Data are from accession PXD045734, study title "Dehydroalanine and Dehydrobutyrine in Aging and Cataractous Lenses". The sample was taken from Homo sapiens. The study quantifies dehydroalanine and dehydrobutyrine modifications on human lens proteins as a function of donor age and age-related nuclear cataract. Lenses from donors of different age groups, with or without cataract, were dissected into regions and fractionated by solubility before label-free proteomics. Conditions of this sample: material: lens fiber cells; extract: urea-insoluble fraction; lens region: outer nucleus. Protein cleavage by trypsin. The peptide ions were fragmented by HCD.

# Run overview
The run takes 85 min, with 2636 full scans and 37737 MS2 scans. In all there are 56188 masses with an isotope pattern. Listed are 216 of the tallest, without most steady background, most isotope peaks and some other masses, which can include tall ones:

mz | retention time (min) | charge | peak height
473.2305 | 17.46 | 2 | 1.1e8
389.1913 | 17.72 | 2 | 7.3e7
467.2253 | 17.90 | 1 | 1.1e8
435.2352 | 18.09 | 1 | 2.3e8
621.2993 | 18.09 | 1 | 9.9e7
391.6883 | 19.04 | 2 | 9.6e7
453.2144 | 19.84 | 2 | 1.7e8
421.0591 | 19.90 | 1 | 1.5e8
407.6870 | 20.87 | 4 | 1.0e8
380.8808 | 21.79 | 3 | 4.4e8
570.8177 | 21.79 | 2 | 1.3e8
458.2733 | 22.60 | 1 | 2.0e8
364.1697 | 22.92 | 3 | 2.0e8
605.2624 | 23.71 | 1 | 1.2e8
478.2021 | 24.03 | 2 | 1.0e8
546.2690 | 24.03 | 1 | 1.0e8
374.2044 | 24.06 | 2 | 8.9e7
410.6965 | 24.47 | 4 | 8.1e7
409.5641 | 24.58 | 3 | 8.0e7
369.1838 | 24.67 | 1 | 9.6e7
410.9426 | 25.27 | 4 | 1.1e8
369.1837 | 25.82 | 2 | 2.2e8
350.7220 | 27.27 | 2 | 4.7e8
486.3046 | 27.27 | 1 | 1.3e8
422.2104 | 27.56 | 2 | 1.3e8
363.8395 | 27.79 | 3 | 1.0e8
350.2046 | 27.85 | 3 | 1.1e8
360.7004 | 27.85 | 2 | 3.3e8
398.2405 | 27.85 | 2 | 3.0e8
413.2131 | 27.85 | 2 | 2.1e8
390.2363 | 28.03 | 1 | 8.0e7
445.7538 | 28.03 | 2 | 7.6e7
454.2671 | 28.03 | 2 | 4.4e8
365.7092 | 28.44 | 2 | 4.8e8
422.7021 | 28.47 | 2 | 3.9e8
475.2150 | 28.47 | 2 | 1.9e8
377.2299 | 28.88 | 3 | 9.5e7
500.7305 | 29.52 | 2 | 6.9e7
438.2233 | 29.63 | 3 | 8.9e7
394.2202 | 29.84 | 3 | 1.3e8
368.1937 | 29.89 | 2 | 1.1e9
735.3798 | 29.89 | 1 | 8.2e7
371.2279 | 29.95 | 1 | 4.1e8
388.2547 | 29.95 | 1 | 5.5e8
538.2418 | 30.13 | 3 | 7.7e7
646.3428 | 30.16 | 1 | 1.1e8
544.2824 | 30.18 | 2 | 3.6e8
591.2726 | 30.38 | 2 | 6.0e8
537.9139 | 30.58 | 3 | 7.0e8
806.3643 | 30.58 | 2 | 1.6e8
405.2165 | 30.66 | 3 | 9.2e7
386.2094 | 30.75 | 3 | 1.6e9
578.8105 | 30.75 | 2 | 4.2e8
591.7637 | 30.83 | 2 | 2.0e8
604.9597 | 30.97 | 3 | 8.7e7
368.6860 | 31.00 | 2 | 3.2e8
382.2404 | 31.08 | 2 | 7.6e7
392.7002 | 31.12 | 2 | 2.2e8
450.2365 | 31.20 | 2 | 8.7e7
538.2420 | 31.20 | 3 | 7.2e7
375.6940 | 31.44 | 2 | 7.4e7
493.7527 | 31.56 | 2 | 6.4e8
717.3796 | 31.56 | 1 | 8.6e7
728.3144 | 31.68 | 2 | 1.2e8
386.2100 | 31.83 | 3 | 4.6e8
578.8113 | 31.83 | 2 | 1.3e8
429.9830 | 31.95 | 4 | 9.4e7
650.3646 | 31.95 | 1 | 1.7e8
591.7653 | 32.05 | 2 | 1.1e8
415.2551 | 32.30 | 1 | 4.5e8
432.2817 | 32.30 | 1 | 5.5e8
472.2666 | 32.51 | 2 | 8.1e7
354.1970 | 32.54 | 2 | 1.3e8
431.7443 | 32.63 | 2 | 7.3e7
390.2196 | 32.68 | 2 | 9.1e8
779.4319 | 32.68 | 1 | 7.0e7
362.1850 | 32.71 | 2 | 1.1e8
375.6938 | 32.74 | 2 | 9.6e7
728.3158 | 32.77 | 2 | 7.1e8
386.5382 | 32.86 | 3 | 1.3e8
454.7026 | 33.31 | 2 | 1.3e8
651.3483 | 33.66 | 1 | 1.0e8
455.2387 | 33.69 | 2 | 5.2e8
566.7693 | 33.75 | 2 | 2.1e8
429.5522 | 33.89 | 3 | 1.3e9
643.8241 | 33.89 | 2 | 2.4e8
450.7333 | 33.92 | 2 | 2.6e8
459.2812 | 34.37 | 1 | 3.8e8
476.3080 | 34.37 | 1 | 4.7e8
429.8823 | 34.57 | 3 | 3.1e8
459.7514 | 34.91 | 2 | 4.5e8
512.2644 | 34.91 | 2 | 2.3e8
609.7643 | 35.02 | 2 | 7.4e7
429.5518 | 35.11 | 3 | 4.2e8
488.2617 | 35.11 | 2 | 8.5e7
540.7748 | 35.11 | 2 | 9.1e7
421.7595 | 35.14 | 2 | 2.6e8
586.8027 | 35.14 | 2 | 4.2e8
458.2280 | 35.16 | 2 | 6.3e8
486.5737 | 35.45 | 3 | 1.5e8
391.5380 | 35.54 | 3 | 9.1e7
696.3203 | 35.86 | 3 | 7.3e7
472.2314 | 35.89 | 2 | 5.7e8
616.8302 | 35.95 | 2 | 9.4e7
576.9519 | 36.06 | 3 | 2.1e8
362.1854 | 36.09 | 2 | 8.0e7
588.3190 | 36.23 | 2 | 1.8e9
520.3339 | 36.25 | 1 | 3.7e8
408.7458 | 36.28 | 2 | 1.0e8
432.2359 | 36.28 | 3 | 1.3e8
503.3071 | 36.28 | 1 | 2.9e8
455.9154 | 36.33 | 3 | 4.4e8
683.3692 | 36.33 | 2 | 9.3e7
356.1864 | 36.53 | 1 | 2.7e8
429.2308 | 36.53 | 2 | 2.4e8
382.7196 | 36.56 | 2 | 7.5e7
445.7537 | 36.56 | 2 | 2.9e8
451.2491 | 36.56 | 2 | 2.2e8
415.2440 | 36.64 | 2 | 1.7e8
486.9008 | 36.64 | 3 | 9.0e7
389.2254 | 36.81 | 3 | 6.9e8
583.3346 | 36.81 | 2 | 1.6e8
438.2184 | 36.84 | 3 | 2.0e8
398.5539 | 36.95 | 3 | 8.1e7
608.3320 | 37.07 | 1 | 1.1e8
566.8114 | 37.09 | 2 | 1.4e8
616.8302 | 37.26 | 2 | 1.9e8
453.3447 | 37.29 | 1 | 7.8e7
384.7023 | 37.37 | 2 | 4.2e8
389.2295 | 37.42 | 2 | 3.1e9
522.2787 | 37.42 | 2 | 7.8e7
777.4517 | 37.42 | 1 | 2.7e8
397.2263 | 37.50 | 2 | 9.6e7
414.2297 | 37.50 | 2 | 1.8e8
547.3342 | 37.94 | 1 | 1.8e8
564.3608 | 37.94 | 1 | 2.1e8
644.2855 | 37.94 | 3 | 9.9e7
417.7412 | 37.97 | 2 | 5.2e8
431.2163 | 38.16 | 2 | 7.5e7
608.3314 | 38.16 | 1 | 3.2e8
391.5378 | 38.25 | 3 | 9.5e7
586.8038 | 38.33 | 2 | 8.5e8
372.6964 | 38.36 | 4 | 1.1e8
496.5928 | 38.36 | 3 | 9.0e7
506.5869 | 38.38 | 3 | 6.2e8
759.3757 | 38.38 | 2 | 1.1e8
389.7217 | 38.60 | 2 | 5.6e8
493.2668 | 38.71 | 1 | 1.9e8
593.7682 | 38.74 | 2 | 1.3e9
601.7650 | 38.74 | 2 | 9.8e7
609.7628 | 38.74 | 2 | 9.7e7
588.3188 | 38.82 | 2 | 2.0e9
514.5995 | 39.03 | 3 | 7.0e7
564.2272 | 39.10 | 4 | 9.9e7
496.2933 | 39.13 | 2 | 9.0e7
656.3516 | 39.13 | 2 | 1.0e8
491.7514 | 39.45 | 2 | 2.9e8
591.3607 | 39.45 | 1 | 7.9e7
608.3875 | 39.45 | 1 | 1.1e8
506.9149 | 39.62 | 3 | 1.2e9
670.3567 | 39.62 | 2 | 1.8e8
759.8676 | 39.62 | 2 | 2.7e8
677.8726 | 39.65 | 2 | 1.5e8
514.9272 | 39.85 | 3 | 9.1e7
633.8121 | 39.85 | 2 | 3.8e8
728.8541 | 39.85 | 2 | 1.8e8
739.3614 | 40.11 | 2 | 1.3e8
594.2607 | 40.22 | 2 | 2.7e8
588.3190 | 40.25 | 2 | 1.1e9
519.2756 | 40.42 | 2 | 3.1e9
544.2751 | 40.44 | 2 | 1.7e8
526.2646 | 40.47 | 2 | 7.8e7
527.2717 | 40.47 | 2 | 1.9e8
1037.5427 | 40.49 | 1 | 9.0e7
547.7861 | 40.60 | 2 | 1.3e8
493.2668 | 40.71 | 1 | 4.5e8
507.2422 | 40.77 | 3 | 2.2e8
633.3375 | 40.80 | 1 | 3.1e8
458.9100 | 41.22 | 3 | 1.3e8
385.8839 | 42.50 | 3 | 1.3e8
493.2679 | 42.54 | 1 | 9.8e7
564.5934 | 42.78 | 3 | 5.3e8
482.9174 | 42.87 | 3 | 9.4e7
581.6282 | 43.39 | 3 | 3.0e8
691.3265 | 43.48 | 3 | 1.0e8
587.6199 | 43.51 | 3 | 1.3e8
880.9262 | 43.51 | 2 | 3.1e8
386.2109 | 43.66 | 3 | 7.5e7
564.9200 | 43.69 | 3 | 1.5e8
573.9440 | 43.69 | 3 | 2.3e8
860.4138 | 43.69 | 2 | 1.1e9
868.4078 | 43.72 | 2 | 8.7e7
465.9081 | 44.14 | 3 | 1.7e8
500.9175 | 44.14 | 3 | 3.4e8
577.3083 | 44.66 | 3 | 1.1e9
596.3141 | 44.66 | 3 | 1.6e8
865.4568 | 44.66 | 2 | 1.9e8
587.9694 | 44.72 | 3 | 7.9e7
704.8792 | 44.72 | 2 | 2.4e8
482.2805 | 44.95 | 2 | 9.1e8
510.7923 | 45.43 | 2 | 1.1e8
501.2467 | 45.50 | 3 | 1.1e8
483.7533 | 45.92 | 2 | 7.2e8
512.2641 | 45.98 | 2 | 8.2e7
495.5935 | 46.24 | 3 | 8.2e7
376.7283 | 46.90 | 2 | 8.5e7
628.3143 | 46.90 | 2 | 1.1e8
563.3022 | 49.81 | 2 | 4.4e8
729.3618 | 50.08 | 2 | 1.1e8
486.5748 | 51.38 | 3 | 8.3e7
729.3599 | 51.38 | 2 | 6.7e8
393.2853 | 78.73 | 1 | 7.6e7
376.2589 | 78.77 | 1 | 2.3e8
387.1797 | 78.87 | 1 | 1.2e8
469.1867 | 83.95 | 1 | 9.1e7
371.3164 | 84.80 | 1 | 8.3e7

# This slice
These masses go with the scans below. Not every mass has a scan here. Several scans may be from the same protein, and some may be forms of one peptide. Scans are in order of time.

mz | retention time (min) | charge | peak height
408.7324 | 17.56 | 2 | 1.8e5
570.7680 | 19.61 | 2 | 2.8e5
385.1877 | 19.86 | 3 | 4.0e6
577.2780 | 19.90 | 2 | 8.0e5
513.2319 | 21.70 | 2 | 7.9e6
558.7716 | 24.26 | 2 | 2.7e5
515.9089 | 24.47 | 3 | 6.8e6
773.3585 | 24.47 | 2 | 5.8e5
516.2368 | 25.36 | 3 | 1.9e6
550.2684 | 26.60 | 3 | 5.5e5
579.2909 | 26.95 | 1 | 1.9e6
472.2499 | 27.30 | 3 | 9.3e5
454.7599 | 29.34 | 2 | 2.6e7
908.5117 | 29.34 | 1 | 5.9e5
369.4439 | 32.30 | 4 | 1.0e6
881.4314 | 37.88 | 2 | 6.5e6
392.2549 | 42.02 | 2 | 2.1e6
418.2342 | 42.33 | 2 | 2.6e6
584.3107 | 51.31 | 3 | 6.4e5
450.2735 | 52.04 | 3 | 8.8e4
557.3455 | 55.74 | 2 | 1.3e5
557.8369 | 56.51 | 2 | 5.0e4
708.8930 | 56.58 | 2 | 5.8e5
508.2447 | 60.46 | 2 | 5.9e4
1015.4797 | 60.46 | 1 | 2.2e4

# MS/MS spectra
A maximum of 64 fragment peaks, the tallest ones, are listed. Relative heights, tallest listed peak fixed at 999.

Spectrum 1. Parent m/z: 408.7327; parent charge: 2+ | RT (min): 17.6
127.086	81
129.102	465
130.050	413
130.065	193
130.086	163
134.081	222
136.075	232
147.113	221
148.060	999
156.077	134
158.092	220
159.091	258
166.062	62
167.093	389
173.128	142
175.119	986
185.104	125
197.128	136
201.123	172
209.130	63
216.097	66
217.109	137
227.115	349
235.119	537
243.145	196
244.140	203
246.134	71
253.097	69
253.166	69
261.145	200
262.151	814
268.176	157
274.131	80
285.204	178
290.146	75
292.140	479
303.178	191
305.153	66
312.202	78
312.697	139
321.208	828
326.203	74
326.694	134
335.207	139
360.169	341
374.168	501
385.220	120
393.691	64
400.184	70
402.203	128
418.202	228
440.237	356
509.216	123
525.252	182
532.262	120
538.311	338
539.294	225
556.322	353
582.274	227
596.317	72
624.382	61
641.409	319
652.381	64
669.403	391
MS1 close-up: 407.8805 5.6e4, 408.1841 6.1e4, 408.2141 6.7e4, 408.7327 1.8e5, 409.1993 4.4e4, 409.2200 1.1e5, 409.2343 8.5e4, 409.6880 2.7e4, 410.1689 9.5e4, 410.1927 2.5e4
Match: KRPSSLE (prob. 80%); else anything else (prob. 20%)
From: Filaggrin (FLG, P20930), a common contaminant, if the peptide is right
Peak assignments:
ion	m/z
y1-H2O	130.050
y1	148.060
y2	261.145
b2-NH3	268.176
b2	285.204
b6-H2O^2	326.203
b6-NH3^2	326.694
b6^2	335.207
y5	532.262
b5-H2O	538.311
b5-NH3	539.294
b5	556.322
a6	641.409
b6-NH3	652.381
b6	669.403

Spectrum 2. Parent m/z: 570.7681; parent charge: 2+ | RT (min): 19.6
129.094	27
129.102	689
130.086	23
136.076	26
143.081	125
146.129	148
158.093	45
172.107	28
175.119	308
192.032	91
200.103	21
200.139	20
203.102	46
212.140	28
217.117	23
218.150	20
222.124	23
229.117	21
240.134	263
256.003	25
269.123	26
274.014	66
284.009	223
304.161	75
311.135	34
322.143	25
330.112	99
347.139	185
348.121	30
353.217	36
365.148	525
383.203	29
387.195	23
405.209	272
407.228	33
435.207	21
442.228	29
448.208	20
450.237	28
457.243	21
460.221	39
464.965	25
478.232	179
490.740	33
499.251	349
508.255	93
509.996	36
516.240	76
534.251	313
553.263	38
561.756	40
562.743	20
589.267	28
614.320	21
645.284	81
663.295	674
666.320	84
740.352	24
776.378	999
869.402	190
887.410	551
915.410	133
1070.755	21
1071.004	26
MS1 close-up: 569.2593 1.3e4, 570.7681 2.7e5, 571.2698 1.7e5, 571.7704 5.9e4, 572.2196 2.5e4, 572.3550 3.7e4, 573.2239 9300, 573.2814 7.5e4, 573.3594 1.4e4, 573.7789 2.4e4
Match: ALYDAELSQM (prob. 50%); else anything else (prob. 50%)
From: Keratin, type II cytoskeletal 6A (KRT6A, P02538) (or a close relative), a common contaminant, if the peptide is right
Peak assignments:
ion	m/z
immonium Y	136.076
y3-H2O	347.139
y3-NH3	348.121
y3	365.148
y4-H2O	460.221
y4	478.232
b5-H2O	516.240
b5	534.251
parent-H2O^2	561.756
y5-H2O	589.267
b6-H2O	645.284
b6	663.295
b7	776.378

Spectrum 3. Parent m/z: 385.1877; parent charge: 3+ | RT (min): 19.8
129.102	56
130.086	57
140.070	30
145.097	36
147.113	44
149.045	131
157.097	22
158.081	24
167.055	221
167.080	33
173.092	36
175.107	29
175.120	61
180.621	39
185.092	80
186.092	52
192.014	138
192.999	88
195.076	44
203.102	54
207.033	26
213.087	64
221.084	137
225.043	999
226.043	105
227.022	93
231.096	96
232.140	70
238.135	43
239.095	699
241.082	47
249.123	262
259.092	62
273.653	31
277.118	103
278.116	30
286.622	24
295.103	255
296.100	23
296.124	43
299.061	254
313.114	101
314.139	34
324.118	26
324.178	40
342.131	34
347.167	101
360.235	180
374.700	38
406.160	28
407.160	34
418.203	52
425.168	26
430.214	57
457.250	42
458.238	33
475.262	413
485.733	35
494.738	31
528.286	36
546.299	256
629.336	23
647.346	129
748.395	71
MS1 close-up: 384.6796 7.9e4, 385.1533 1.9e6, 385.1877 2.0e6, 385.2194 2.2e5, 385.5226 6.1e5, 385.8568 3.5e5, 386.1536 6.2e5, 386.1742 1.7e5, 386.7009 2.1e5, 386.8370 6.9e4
Match: FEETTADGRK (prob. 99%)
From: Fatty acid-binding protein 5 (FABP5, Q01469)
Peak assignments:
ion	m/z
y1-H2O	129.102
y1-NH3	130.086
y1	147.113
y3^2	180.621
y4^2	238.135
a2	249.123
y5^2	273.653
b2	277.118
y6^2	324.178
y3	360.235
y7^2	374.700
b3	406.160
y8-H2O^2	430.214
y4-H2O	457.250
y4-NH3	458.238
y4	475.262
y9-H2O^2	494.738
y5-H2O	528.286
y5	546.299
y6-H2O	629.336
y6	647.346
y7	748.395

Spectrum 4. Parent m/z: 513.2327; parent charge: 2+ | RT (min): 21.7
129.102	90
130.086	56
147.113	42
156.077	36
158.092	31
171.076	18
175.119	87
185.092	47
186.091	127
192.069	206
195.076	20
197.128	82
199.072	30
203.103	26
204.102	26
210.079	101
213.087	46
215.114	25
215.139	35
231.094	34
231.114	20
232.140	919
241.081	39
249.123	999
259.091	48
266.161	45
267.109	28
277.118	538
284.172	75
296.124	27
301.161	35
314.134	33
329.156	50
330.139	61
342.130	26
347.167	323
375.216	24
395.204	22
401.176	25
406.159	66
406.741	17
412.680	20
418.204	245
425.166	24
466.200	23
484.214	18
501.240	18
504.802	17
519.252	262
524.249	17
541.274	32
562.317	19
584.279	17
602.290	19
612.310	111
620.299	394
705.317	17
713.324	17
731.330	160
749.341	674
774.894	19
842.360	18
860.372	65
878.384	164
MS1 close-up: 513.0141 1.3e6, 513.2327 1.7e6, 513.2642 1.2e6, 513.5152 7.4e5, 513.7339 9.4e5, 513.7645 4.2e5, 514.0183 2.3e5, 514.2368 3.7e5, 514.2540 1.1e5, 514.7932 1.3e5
Compared with scan 3, this peptide measures about 128.09 Da lighter. The peaks in common include that scan's b2 and b3. Moved by the same mass: that scan's y3 to 232.140 (y2 here), y4 to 347.167 (y3 here), y5 to 418.204 (y4 here), y6 to 519.252 (y5 here), y7 to 620.299 (y6 here).
Match: FEETTADGR (prob. 99%)
From: Fatty acid-binding protein 5 (FABP5, Q01469)
Peak assignments:
ion	m/z
y1-NH3	158.092
y1	175.119
int(TT-H2O)	185.092
int(TT)	203.103
y2-NH3	215.114
y2	232.140
int(EE-H2O)	241.081
a2	249.123
int(EE)	259.091
b2	277.118
y3-H2O	329.156
y3-NH3	330.139
y3	347.167
y4-NH3	401.176
b3	406.159
y4	418.204
y5-H2O	501.240
y5	519.252
y6-H2O	602.290
y6	620.299
y7-H2O	731.330
y7	749.341
y8-H2O	860.372
y8	878.384

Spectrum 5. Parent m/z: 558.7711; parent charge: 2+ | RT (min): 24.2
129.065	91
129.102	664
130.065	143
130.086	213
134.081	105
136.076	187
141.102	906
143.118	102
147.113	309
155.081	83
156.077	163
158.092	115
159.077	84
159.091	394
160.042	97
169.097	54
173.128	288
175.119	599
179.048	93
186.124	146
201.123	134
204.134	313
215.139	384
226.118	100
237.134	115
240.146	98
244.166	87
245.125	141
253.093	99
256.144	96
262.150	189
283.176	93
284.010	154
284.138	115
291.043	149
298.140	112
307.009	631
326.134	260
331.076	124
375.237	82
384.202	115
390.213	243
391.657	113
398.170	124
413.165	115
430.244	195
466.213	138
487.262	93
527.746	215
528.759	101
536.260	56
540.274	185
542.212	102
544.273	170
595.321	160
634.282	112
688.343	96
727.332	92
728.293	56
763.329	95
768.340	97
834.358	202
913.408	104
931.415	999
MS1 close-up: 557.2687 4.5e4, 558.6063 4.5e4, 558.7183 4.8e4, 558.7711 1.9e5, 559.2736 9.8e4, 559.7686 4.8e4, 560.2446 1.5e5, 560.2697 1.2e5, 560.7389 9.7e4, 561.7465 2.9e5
Match: K(+57.02)PAEDEWGK (prob. 65%); else (+57.02)-KPAEDEWGK (prob. 20%)
From: Ferritin light chain (FTL, P02792)
Peak assignments for the leading candidate:
ion	m/z
y1-H2O	129.102
y1-NH3	130.086
y1	147.113
immonium W	159.091
y2-H2O	186.124
y2	204.134
b2	283.176
int(PAE)	298.140
y3	390.213
int(PAED)	413.165
y8^2	466.213
int(PAEDE)	542.212
y5	634.282
b6	727.332
int(PAEDEW)	728.293
y6	763.329
y7	834.358
b7	913.408
y8	931.415

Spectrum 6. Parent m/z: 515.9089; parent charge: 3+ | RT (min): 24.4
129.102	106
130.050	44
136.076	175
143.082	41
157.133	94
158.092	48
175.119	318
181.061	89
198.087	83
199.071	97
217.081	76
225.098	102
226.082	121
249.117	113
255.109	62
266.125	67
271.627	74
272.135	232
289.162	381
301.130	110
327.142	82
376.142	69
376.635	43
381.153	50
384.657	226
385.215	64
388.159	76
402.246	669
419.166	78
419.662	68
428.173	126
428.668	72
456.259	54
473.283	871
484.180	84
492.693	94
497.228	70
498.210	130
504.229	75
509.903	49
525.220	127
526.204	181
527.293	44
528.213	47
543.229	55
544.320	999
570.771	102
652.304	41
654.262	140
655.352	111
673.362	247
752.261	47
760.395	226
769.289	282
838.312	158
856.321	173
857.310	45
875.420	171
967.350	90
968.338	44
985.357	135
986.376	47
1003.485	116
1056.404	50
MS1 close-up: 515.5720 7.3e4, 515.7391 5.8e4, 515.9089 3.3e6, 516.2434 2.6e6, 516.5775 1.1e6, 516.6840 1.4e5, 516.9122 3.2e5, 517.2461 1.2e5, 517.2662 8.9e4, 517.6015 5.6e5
Match: QNYHQDSEAAINR (prob. 99%)
From: Ferritin heavy chain (FTH1, P02794)
Peak assignments:
ion	m/z
immonium Y	136.076
int(AA)	143.082
y1-NH3	158.092
y1	175.119
int(SE-H2O)	199.071
int(SE)	217.081
b2-H2O	225.098
b2-NH3	226.082
int(HQ)	266.125
y2-NH3	272.135
y2	289.162
int(YH)	301.130
b5-H2O^2	327.142
int(HQD)	381.153
b6-H2O^2	384.657
y3-NH3	385.215
b3-H2O	388.159
y3	402.246
b7-H2O^2	428.173
b7-NH3^2	428.668
y4-NH3	456.259
y4	473.283
b8-H2O^2	492.693
parent-H2O^3	509.903
b4-H2O	525.220
b4-NH3	526.204
y5-NH3	527.293
b9-H2O^2	528.213
b4	543.229
y5	544.320
y10^2	570.771
y11^2	652.304
b5-NH3	654.262
y6-H2O	655.352
y6	673.362
y7	760.395
b6-NH3	769.289
b7-NH3	856.321
y8	875.420
b8-NH3	985.357
y9	1003.485
b9-NH3	1056.404

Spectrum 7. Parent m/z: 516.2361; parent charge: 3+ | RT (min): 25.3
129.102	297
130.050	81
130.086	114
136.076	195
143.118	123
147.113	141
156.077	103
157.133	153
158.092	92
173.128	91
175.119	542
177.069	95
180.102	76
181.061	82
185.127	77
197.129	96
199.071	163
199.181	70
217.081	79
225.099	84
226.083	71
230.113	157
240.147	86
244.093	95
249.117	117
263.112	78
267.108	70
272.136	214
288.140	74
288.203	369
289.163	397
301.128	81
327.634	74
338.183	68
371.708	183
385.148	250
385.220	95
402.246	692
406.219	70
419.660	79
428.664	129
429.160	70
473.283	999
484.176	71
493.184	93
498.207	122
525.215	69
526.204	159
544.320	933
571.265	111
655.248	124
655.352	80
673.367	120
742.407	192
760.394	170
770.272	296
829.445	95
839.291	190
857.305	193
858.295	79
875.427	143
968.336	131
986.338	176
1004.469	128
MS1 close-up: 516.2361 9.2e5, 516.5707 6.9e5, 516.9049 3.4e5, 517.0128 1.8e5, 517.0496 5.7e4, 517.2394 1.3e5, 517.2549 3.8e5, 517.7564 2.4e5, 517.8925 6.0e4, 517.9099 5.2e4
Against scan 6, this peptide measures about 0.98 Da heavier. The peaks in common include scan 6's y1, y2, y3, y4, y5, y6, y7 and y8. Shifted by that mass, divided by the ion's charge: that scan's y9 to 1004.469, y10^2 to 571.265.
Match: QNYHQ(+0.98)DSEAAINR (prob. 99%)
From: Ferritin heavy chain (FTH1, P02794)
Peak assignments:
ion	m/z
immonium Y	136.076
int(AI-CO)	157.133
y1-NH3	158.092
y1	175.119
int(AI)	185.127
int(SE-H2O)	199.071
int(SE)	217.081
b2-H2O	225.099
b2-NH3	226.083
b4-H2O^2	263.112
int(HQ(+0.98))	267.108
y2-NH3	272.136
y2	289.163
int(YH)	301.128
b5-H2O^2	327.634
b6-H2O^2	385.148
y3-NH3	385.220
y3	402.246
b7-H2O^2	428.664
b7-NH3^2	429.160
y4	473.283
b8-H2O^2	493.184
b4-H2O	525.215
b4-NH3	526.204
y5	544.320
y10^2	571.265
b5-NH3	655.248
y6-H2O	655.352
y6	673.367
y7	760.394
b6-NH3	770.272
b7-NH3	857.305
y8	875.427
y9	1004.469

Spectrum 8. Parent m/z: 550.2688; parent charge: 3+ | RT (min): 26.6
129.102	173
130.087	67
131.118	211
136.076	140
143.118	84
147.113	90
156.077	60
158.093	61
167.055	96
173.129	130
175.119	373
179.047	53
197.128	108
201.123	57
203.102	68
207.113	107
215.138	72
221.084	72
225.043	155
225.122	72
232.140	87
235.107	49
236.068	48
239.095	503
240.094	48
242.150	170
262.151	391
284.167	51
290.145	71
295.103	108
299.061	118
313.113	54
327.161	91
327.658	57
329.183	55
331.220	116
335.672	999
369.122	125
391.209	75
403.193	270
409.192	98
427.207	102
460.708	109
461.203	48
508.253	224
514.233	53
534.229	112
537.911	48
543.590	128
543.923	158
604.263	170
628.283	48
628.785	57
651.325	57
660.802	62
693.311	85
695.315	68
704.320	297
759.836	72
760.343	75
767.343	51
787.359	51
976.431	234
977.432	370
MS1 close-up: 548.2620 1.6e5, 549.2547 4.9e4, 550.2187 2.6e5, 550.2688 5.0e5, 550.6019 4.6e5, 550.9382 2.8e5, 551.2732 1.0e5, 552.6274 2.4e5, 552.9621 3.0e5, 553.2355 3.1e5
Match: LQSIGTEN(+0.98)TEEN(+0.98)RR (prob. 85%); else anything else (prob. 15%)
From: Fructose-bisphosphate aldolase A (ALDOA, P04075)
Peak assignments:
ion	m/z
y1-NH3	158.093
y1	175.119
b2-NH3	225.122
b2	242.150
b3	329.183
y2	331.220
y6^2	403.193
y7^2	460.708
y10^2	604.263
y11^2	660.802
y12-H2O^2	695.315
y13-NH3^2	759.836
y13-NH3^2+i	760.343

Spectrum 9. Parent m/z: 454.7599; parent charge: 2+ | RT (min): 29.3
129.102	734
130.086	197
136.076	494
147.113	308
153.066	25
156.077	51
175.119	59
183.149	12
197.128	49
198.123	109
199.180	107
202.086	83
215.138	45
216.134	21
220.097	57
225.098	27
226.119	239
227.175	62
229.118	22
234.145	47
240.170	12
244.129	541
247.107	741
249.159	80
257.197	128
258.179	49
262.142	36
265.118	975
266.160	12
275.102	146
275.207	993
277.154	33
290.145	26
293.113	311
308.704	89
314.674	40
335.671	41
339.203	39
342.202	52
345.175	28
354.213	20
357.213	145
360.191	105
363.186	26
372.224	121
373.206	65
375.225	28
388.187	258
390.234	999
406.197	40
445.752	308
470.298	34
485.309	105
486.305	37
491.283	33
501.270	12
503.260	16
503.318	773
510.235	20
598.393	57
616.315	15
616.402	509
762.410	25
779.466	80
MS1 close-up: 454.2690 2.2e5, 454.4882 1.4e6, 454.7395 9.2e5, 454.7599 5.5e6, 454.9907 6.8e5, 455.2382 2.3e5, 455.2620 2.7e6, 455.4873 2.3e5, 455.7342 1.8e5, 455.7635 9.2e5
Match: EYLKLDK (prob. 99%)
From: CCR4-NOT transcription complex subunit 1 (CNOT1, A5YKK6)
Peak assignments:
ion	m/z
y1-H2O	129.102
y1-NH3	130.086
immonium Y	136.076
y1	147.113
int(LD)	229.118
y2-H2O	244.129
int(YL-CO)	249.159
y2	262.142
a2	265.118
b2-H2O	275.102
int(YL)	277.154
b2	293.113
y5^2	308.704
y3-H2O	357.213
y3	375.225
b3-H2O	388.187
y6^2	390.234
b3	406.197
parent-H2O^2	445.752
int(LKLD)	470.298
y4-H2O	485.309
y4	503.318
y5-H2O	598.393
y5	616.402
b6	762.410
y6	779.466

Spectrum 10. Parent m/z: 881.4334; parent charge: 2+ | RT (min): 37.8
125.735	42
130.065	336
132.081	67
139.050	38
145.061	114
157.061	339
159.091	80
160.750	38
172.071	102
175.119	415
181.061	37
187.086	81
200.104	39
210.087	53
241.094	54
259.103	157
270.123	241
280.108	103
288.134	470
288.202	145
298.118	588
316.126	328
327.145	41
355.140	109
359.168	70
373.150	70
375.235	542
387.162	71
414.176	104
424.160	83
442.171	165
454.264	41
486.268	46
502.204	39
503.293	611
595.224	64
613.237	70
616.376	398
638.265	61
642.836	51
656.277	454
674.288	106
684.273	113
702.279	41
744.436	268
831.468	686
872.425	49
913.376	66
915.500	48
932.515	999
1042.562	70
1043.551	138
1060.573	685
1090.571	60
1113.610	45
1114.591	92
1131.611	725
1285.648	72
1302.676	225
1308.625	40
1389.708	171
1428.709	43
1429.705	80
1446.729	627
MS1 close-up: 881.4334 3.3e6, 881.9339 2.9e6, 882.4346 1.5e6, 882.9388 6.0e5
Match: GGSGGGGGLTVGDWLDSIR as its M+1 isotope (prob. 45%); else anything else (prob. 55%)
From: Ephrin type-A receptor 8 (EPHA8, P29322), if the peptide is right
Peak assignments:
ion	m/z
immonium W	159.091
int(GGG)	172.071
y1	175.119
b4-H2O	241.094
b4	259.103
y2	288.202
b5-H2O	298.118
b5	316.126
b6	373.150
y3	375.235
parent-NH3^2	872.425
y14-NH3	1428.709
y14-NH3+i	1429.705

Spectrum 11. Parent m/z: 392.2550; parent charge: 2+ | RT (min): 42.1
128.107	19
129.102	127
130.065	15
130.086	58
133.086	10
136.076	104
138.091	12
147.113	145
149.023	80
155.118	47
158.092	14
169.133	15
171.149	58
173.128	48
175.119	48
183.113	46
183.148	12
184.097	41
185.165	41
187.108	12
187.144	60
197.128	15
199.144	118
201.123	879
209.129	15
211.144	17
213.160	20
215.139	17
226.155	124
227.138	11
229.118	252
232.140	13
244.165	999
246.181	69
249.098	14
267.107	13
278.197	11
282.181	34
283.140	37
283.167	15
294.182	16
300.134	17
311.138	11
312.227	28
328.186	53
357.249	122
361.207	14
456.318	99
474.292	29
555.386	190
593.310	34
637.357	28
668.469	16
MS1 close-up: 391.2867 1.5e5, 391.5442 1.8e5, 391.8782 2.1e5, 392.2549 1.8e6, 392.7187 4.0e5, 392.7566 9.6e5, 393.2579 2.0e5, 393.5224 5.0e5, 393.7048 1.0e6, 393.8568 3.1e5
Match: N(+0.98)LVVIPK (prob. 99%)
From: Aldo-keto reductase family 1 member B1 (AKR1B1, P15121)
Peak assignments:
ion	m/z
y1-H2O	129.102
y1-NH3	130.086
y1	147.113
int(VV-CO)	171.149
int(IP-CO)	183.148
int(LV-CO)	185.165
int(VV)	199.144
a2	201.123
int(IP)	211.144
int(LV)	213.160
y2-H2O	226.155
y2-NH3	227.138
b2	229.118
y2	244.165
y5^2	278.197
int(LVV)	312.227
b3	328.186
y3	357.249
y4	456.318
y5	555.386
y6	668.469

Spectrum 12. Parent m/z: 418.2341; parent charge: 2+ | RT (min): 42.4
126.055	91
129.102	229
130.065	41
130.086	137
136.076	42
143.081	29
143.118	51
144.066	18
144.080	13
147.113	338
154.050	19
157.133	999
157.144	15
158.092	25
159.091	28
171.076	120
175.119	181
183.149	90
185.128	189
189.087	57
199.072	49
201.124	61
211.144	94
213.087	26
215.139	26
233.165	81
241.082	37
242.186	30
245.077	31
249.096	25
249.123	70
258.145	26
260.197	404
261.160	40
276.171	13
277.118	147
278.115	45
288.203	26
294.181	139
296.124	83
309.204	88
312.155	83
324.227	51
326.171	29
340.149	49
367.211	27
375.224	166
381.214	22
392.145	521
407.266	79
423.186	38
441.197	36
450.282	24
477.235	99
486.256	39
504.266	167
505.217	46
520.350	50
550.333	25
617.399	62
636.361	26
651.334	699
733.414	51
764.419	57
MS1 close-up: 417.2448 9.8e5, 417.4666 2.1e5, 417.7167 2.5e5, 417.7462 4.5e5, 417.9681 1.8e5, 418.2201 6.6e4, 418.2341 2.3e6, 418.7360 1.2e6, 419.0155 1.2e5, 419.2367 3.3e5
Match: ALFQ(+0.98)DIK (prob. 99%)
From: Ferritin light chain (FTL, P02792)
Peak assignments:
ion	m/z
y1-H2O	129.102
y1-NH3	130.086
y1	147.113
a2	157.133
b2	185.128
int(LF-CO)	233.165
y2-H2O	242.186
int(Q(+0.98)D)	245.077
int(FQ(+0.98)-CO)	249.123
y2	260.197
int(LF)	261.160
int(FQ(+0.98))	277.118
y5^2	326.171
y3	375.224
int(FQ(+0.98)D)	392.145
y4-H2O	486.256
y4	504.266
y5	651.334
y6	764.419

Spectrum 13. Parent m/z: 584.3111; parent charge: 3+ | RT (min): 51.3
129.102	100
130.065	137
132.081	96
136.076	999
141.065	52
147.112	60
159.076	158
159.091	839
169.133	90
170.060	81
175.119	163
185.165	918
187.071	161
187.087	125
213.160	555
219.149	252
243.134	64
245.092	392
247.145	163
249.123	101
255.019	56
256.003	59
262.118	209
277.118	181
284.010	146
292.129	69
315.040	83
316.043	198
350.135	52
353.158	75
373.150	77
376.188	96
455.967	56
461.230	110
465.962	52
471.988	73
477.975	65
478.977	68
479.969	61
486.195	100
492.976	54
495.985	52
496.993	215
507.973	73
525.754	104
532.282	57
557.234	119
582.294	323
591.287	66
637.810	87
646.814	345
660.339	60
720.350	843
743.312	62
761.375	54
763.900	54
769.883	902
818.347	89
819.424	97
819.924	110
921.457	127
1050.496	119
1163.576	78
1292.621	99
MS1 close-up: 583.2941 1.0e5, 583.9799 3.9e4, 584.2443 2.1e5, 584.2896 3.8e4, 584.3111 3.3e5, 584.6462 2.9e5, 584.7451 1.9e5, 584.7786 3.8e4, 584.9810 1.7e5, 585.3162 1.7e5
Match: VLVFEM(+15.99)EARK(+43.01)LDNK (prob. 25%); else VVLFEM(+15.99)EARK(+43.01)LDNK (prob. 10%); else anything else (prob. 65%)
Peak assignments for the leading candidate:
ion	m/z
y1-H2O	129.102
y1	147.112
a2	185.165
b2	213.160
int(VFE)	376.188
y9^2	582.294
y10-H2O^2	637.810
y10^2	646.814
y11^2	720.350
y12-NH3^2	761.375
y12^2	769.883
y9	1163.576
y10	1292.621

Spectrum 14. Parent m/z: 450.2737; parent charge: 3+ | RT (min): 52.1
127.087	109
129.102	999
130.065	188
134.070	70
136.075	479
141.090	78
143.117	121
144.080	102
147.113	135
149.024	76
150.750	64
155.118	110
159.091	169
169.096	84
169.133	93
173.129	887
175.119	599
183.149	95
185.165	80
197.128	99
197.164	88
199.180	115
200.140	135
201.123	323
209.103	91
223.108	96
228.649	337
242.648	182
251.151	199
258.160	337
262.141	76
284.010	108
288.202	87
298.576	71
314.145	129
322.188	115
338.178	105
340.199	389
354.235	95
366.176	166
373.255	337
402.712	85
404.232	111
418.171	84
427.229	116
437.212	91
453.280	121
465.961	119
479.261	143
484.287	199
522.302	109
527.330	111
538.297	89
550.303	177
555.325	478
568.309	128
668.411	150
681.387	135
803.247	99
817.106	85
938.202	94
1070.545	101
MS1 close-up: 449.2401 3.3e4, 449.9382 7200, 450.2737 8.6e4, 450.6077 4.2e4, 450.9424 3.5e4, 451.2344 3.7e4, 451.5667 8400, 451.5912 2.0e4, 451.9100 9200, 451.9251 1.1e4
Match: KLNQALLDLHAL (prob. 99%)
From: Ferritin light chain (FTL, P02792)
Peak assignments:
ion	m/z
b4^2	242.648
y3-H2O	322.188
y3	340.199
y4	453.280
b4	484.287
a5	527.330
b5-NH3	538.297
y5-H2O	550.303
b5	555.325
y5	568.309
b6	668.411
y6	681.387

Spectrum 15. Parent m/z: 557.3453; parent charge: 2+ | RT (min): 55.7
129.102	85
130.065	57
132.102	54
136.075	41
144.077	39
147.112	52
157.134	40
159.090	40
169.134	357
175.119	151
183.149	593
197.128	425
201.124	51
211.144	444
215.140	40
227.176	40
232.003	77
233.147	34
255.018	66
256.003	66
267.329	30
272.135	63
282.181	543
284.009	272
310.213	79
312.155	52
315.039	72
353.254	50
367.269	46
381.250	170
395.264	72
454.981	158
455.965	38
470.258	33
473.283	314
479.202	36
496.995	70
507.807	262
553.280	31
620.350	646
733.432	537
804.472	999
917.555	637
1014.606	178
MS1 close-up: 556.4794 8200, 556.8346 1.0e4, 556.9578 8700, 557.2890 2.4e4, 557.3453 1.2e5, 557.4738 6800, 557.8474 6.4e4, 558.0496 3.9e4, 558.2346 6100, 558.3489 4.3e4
Match: VPLALFALNR (prob. 99%)
From: Xaa-Pro dipeptidase (PEPD, P12955)
Peak assignments:
ion	m/z
a2	169.134
y1	175.119
int(PL-CO)	183.149
b2	197.128
int(PL)	211.144
y2-NH3	272.135
int(PLA)	282.181
b3	310.213
a4	353.254
b4	381.250
int(PLAL)	395.264
y4	473.283
y9^2	507.807
y5	620.350
y6	733.432
y7	804.472
y8	917.555
y9	1014.606

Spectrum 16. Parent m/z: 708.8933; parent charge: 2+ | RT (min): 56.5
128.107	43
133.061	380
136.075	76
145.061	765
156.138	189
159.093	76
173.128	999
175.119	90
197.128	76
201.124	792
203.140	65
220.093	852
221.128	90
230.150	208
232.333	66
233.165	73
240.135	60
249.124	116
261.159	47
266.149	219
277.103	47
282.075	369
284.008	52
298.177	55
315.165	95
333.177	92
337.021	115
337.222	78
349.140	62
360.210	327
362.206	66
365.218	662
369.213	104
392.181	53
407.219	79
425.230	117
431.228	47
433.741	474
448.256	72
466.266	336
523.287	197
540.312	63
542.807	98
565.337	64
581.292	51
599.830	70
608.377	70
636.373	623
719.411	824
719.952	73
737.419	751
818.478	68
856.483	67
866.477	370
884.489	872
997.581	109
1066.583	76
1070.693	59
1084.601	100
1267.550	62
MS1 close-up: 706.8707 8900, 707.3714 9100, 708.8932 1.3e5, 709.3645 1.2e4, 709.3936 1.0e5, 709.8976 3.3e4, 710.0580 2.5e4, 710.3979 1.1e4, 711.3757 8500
Match: TVPPAVTGITFLSGG (prob. 99%)
From: Fructose-bisphosphate aldolase A (ALDOA, P04075)
Peak assignments:
ion	m/z
y2	133.061
a2	173.128
b2	201.124
y3	220.093
int(PPA)	266.149
b3	298.177
y4-H2O	315.165
y4	333.177
int(ITF)	362.206
int(VPPA)	365.218
int(PAVT)	369.213
b5-H2O	448.256
b5	466.266
int(PPAVTG)	523.287
b6	565.337
y6	581.292
b9-H2O	818.478
b11-H2O	1066.583
b11	1084.601

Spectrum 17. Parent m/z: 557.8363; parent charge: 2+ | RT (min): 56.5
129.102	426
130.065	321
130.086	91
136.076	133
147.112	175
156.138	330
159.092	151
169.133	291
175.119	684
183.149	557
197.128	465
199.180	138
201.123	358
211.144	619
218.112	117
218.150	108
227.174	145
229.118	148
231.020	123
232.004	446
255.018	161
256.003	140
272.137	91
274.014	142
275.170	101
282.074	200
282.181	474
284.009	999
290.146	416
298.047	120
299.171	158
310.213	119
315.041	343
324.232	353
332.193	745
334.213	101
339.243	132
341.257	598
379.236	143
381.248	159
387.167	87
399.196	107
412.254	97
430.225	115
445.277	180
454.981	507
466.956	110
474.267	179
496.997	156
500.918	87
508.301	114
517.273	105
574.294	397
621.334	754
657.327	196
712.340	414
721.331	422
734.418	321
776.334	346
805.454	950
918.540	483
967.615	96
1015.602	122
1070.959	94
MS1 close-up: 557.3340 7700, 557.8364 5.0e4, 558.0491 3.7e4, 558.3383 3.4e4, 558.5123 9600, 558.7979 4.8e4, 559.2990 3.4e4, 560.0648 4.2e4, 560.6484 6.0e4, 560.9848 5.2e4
Against scan 15, this peptide measures about 0.98 Da heavier. Shared peaks include scan 15's b2, b3, b4 and y1. Shifted by that mass: that scan's y4 to 474.267, y5 to 621.334, y6 to 734.418, y7 to 805.454, y8 to 918.540.
Match: VPLALFALN(+0.98)R (prob. 98%)
From: Xaa-Pro dipeptidase (PEPD, P12955)
Peak assignments:
ion	m/z
a2	169.133
y1	175.119
b2	197.128
y2-H2O	272.137
int(PLA)	282.181
y2	290.146
b3	310.213
b4	381.248
y4	474.267
y9^2	508.301
y5	621.334
y6	734.418
y7	805.454
y8	918.540
y9	1015.602

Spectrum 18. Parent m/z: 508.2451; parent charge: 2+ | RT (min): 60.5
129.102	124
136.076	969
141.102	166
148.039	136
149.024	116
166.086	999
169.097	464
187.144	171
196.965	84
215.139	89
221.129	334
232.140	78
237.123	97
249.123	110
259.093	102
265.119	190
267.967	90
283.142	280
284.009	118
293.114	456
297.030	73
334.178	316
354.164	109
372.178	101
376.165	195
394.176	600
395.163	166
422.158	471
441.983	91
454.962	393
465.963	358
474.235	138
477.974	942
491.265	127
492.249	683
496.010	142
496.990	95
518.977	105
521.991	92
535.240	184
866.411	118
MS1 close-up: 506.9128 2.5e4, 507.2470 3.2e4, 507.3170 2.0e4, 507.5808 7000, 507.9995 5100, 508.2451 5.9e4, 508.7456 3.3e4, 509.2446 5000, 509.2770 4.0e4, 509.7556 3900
Match: YEELFPAF (prob. 99%)
From: Alpha-soluble NSF attachment protein (NAPA, P54920)
Peak assignments:
ion	m/z
immonium Y	136.076
y1	166.086
y2	237.123
a2	265.119
b2	293.114
y3	334.178
int(EEL-H2O)	354.164
int(EEL)	372.178
b3	422.158
b4	535.240

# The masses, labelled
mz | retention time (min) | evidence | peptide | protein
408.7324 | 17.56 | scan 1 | KRPSSLE (uncertain) | FLG, a contaminant, if the peptide is right
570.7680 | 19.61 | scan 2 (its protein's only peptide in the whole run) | ALYDAELSQM (only a guess) | KRT6A (or a close relative), a contaminant, if the peptide is right (rests on one peptide)
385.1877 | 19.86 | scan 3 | FEETTADGRK | FABP5
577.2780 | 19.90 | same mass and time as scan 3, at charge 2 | FEETTADGRK | FABP5
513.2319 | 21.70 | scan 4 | FEETTADGR | FABP5
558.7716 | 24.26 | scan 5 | K(+57.02)PAEDEWGK (site uncertain) | FTL
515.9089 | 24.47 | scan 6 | QNYHQDSEAAINR | FTH1
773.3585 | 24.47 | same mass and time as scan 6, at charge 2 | QNYHQDSEAAINR | FTH1
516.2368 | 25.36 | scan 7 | QNYHQ(+0.98)DSEAAINR | FTH1
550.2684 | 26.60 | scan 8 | LQSIGTEN(+0.98)TEEN(+0.98)RR | ALDOA
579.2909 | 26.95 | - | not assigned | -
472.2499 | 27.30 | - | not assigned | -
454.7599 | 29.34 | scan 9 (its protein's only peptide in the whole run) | EYLKLDK | CNOT1 (rests on one peptide)
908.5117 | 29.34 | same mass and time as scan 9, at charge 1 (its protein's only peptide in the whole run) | EYLKLDK | CNOT1 (rests on one peptide)
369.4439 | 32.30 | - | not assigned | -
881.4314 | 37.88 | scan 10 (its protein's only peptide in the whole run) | GGSGGGGGLTVGDWLDSIR as its M+1 isotope (only a guess) | EPHA8, if the peptide is right (rests on one peptide)
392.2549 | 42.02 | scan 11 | N(+0.98)LVVIPK | AKR1B1
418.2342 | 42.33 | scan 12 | ALFQ(+0.98)DIK | FTL
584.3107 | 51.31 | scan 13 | VLVFEM(+15.99)EARK(+43.01)LDNK (only a guess) | -
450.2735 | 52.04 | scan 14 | KLNQALLDLHAL | FTL
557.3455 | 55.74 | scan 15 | VPLALFALNR | PEPD
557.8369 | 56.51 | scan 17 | VPLALFALN(+0.98)R | PEPD
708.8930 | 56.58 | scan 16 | TVPPAVTGITFLSGG | ALDOA
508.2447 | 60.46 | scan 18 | YEELFPAF | NAPA
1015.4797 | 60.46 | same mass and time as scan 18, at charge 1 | YEELFPAF | NAPA

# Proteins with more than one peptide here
- Scans 3 and 4: 2 peptides of Fatty acid-binding protein 5 (FABP5, Q01469). These scans cover residues 73-82 of its 135 residues.
- Scans 5, 12 and 14: 3 peptides of Ferritin light chain (FTL, P02792). These scans cover residues 77-92 and 106-117 of its 175 residues.
- Scans 8 and 16: 2 peptides of Fructose-bisphosphate aldolase A (ALDOA, P04075). These scans cover residues 44-57 and 260-274 of its 364 residues.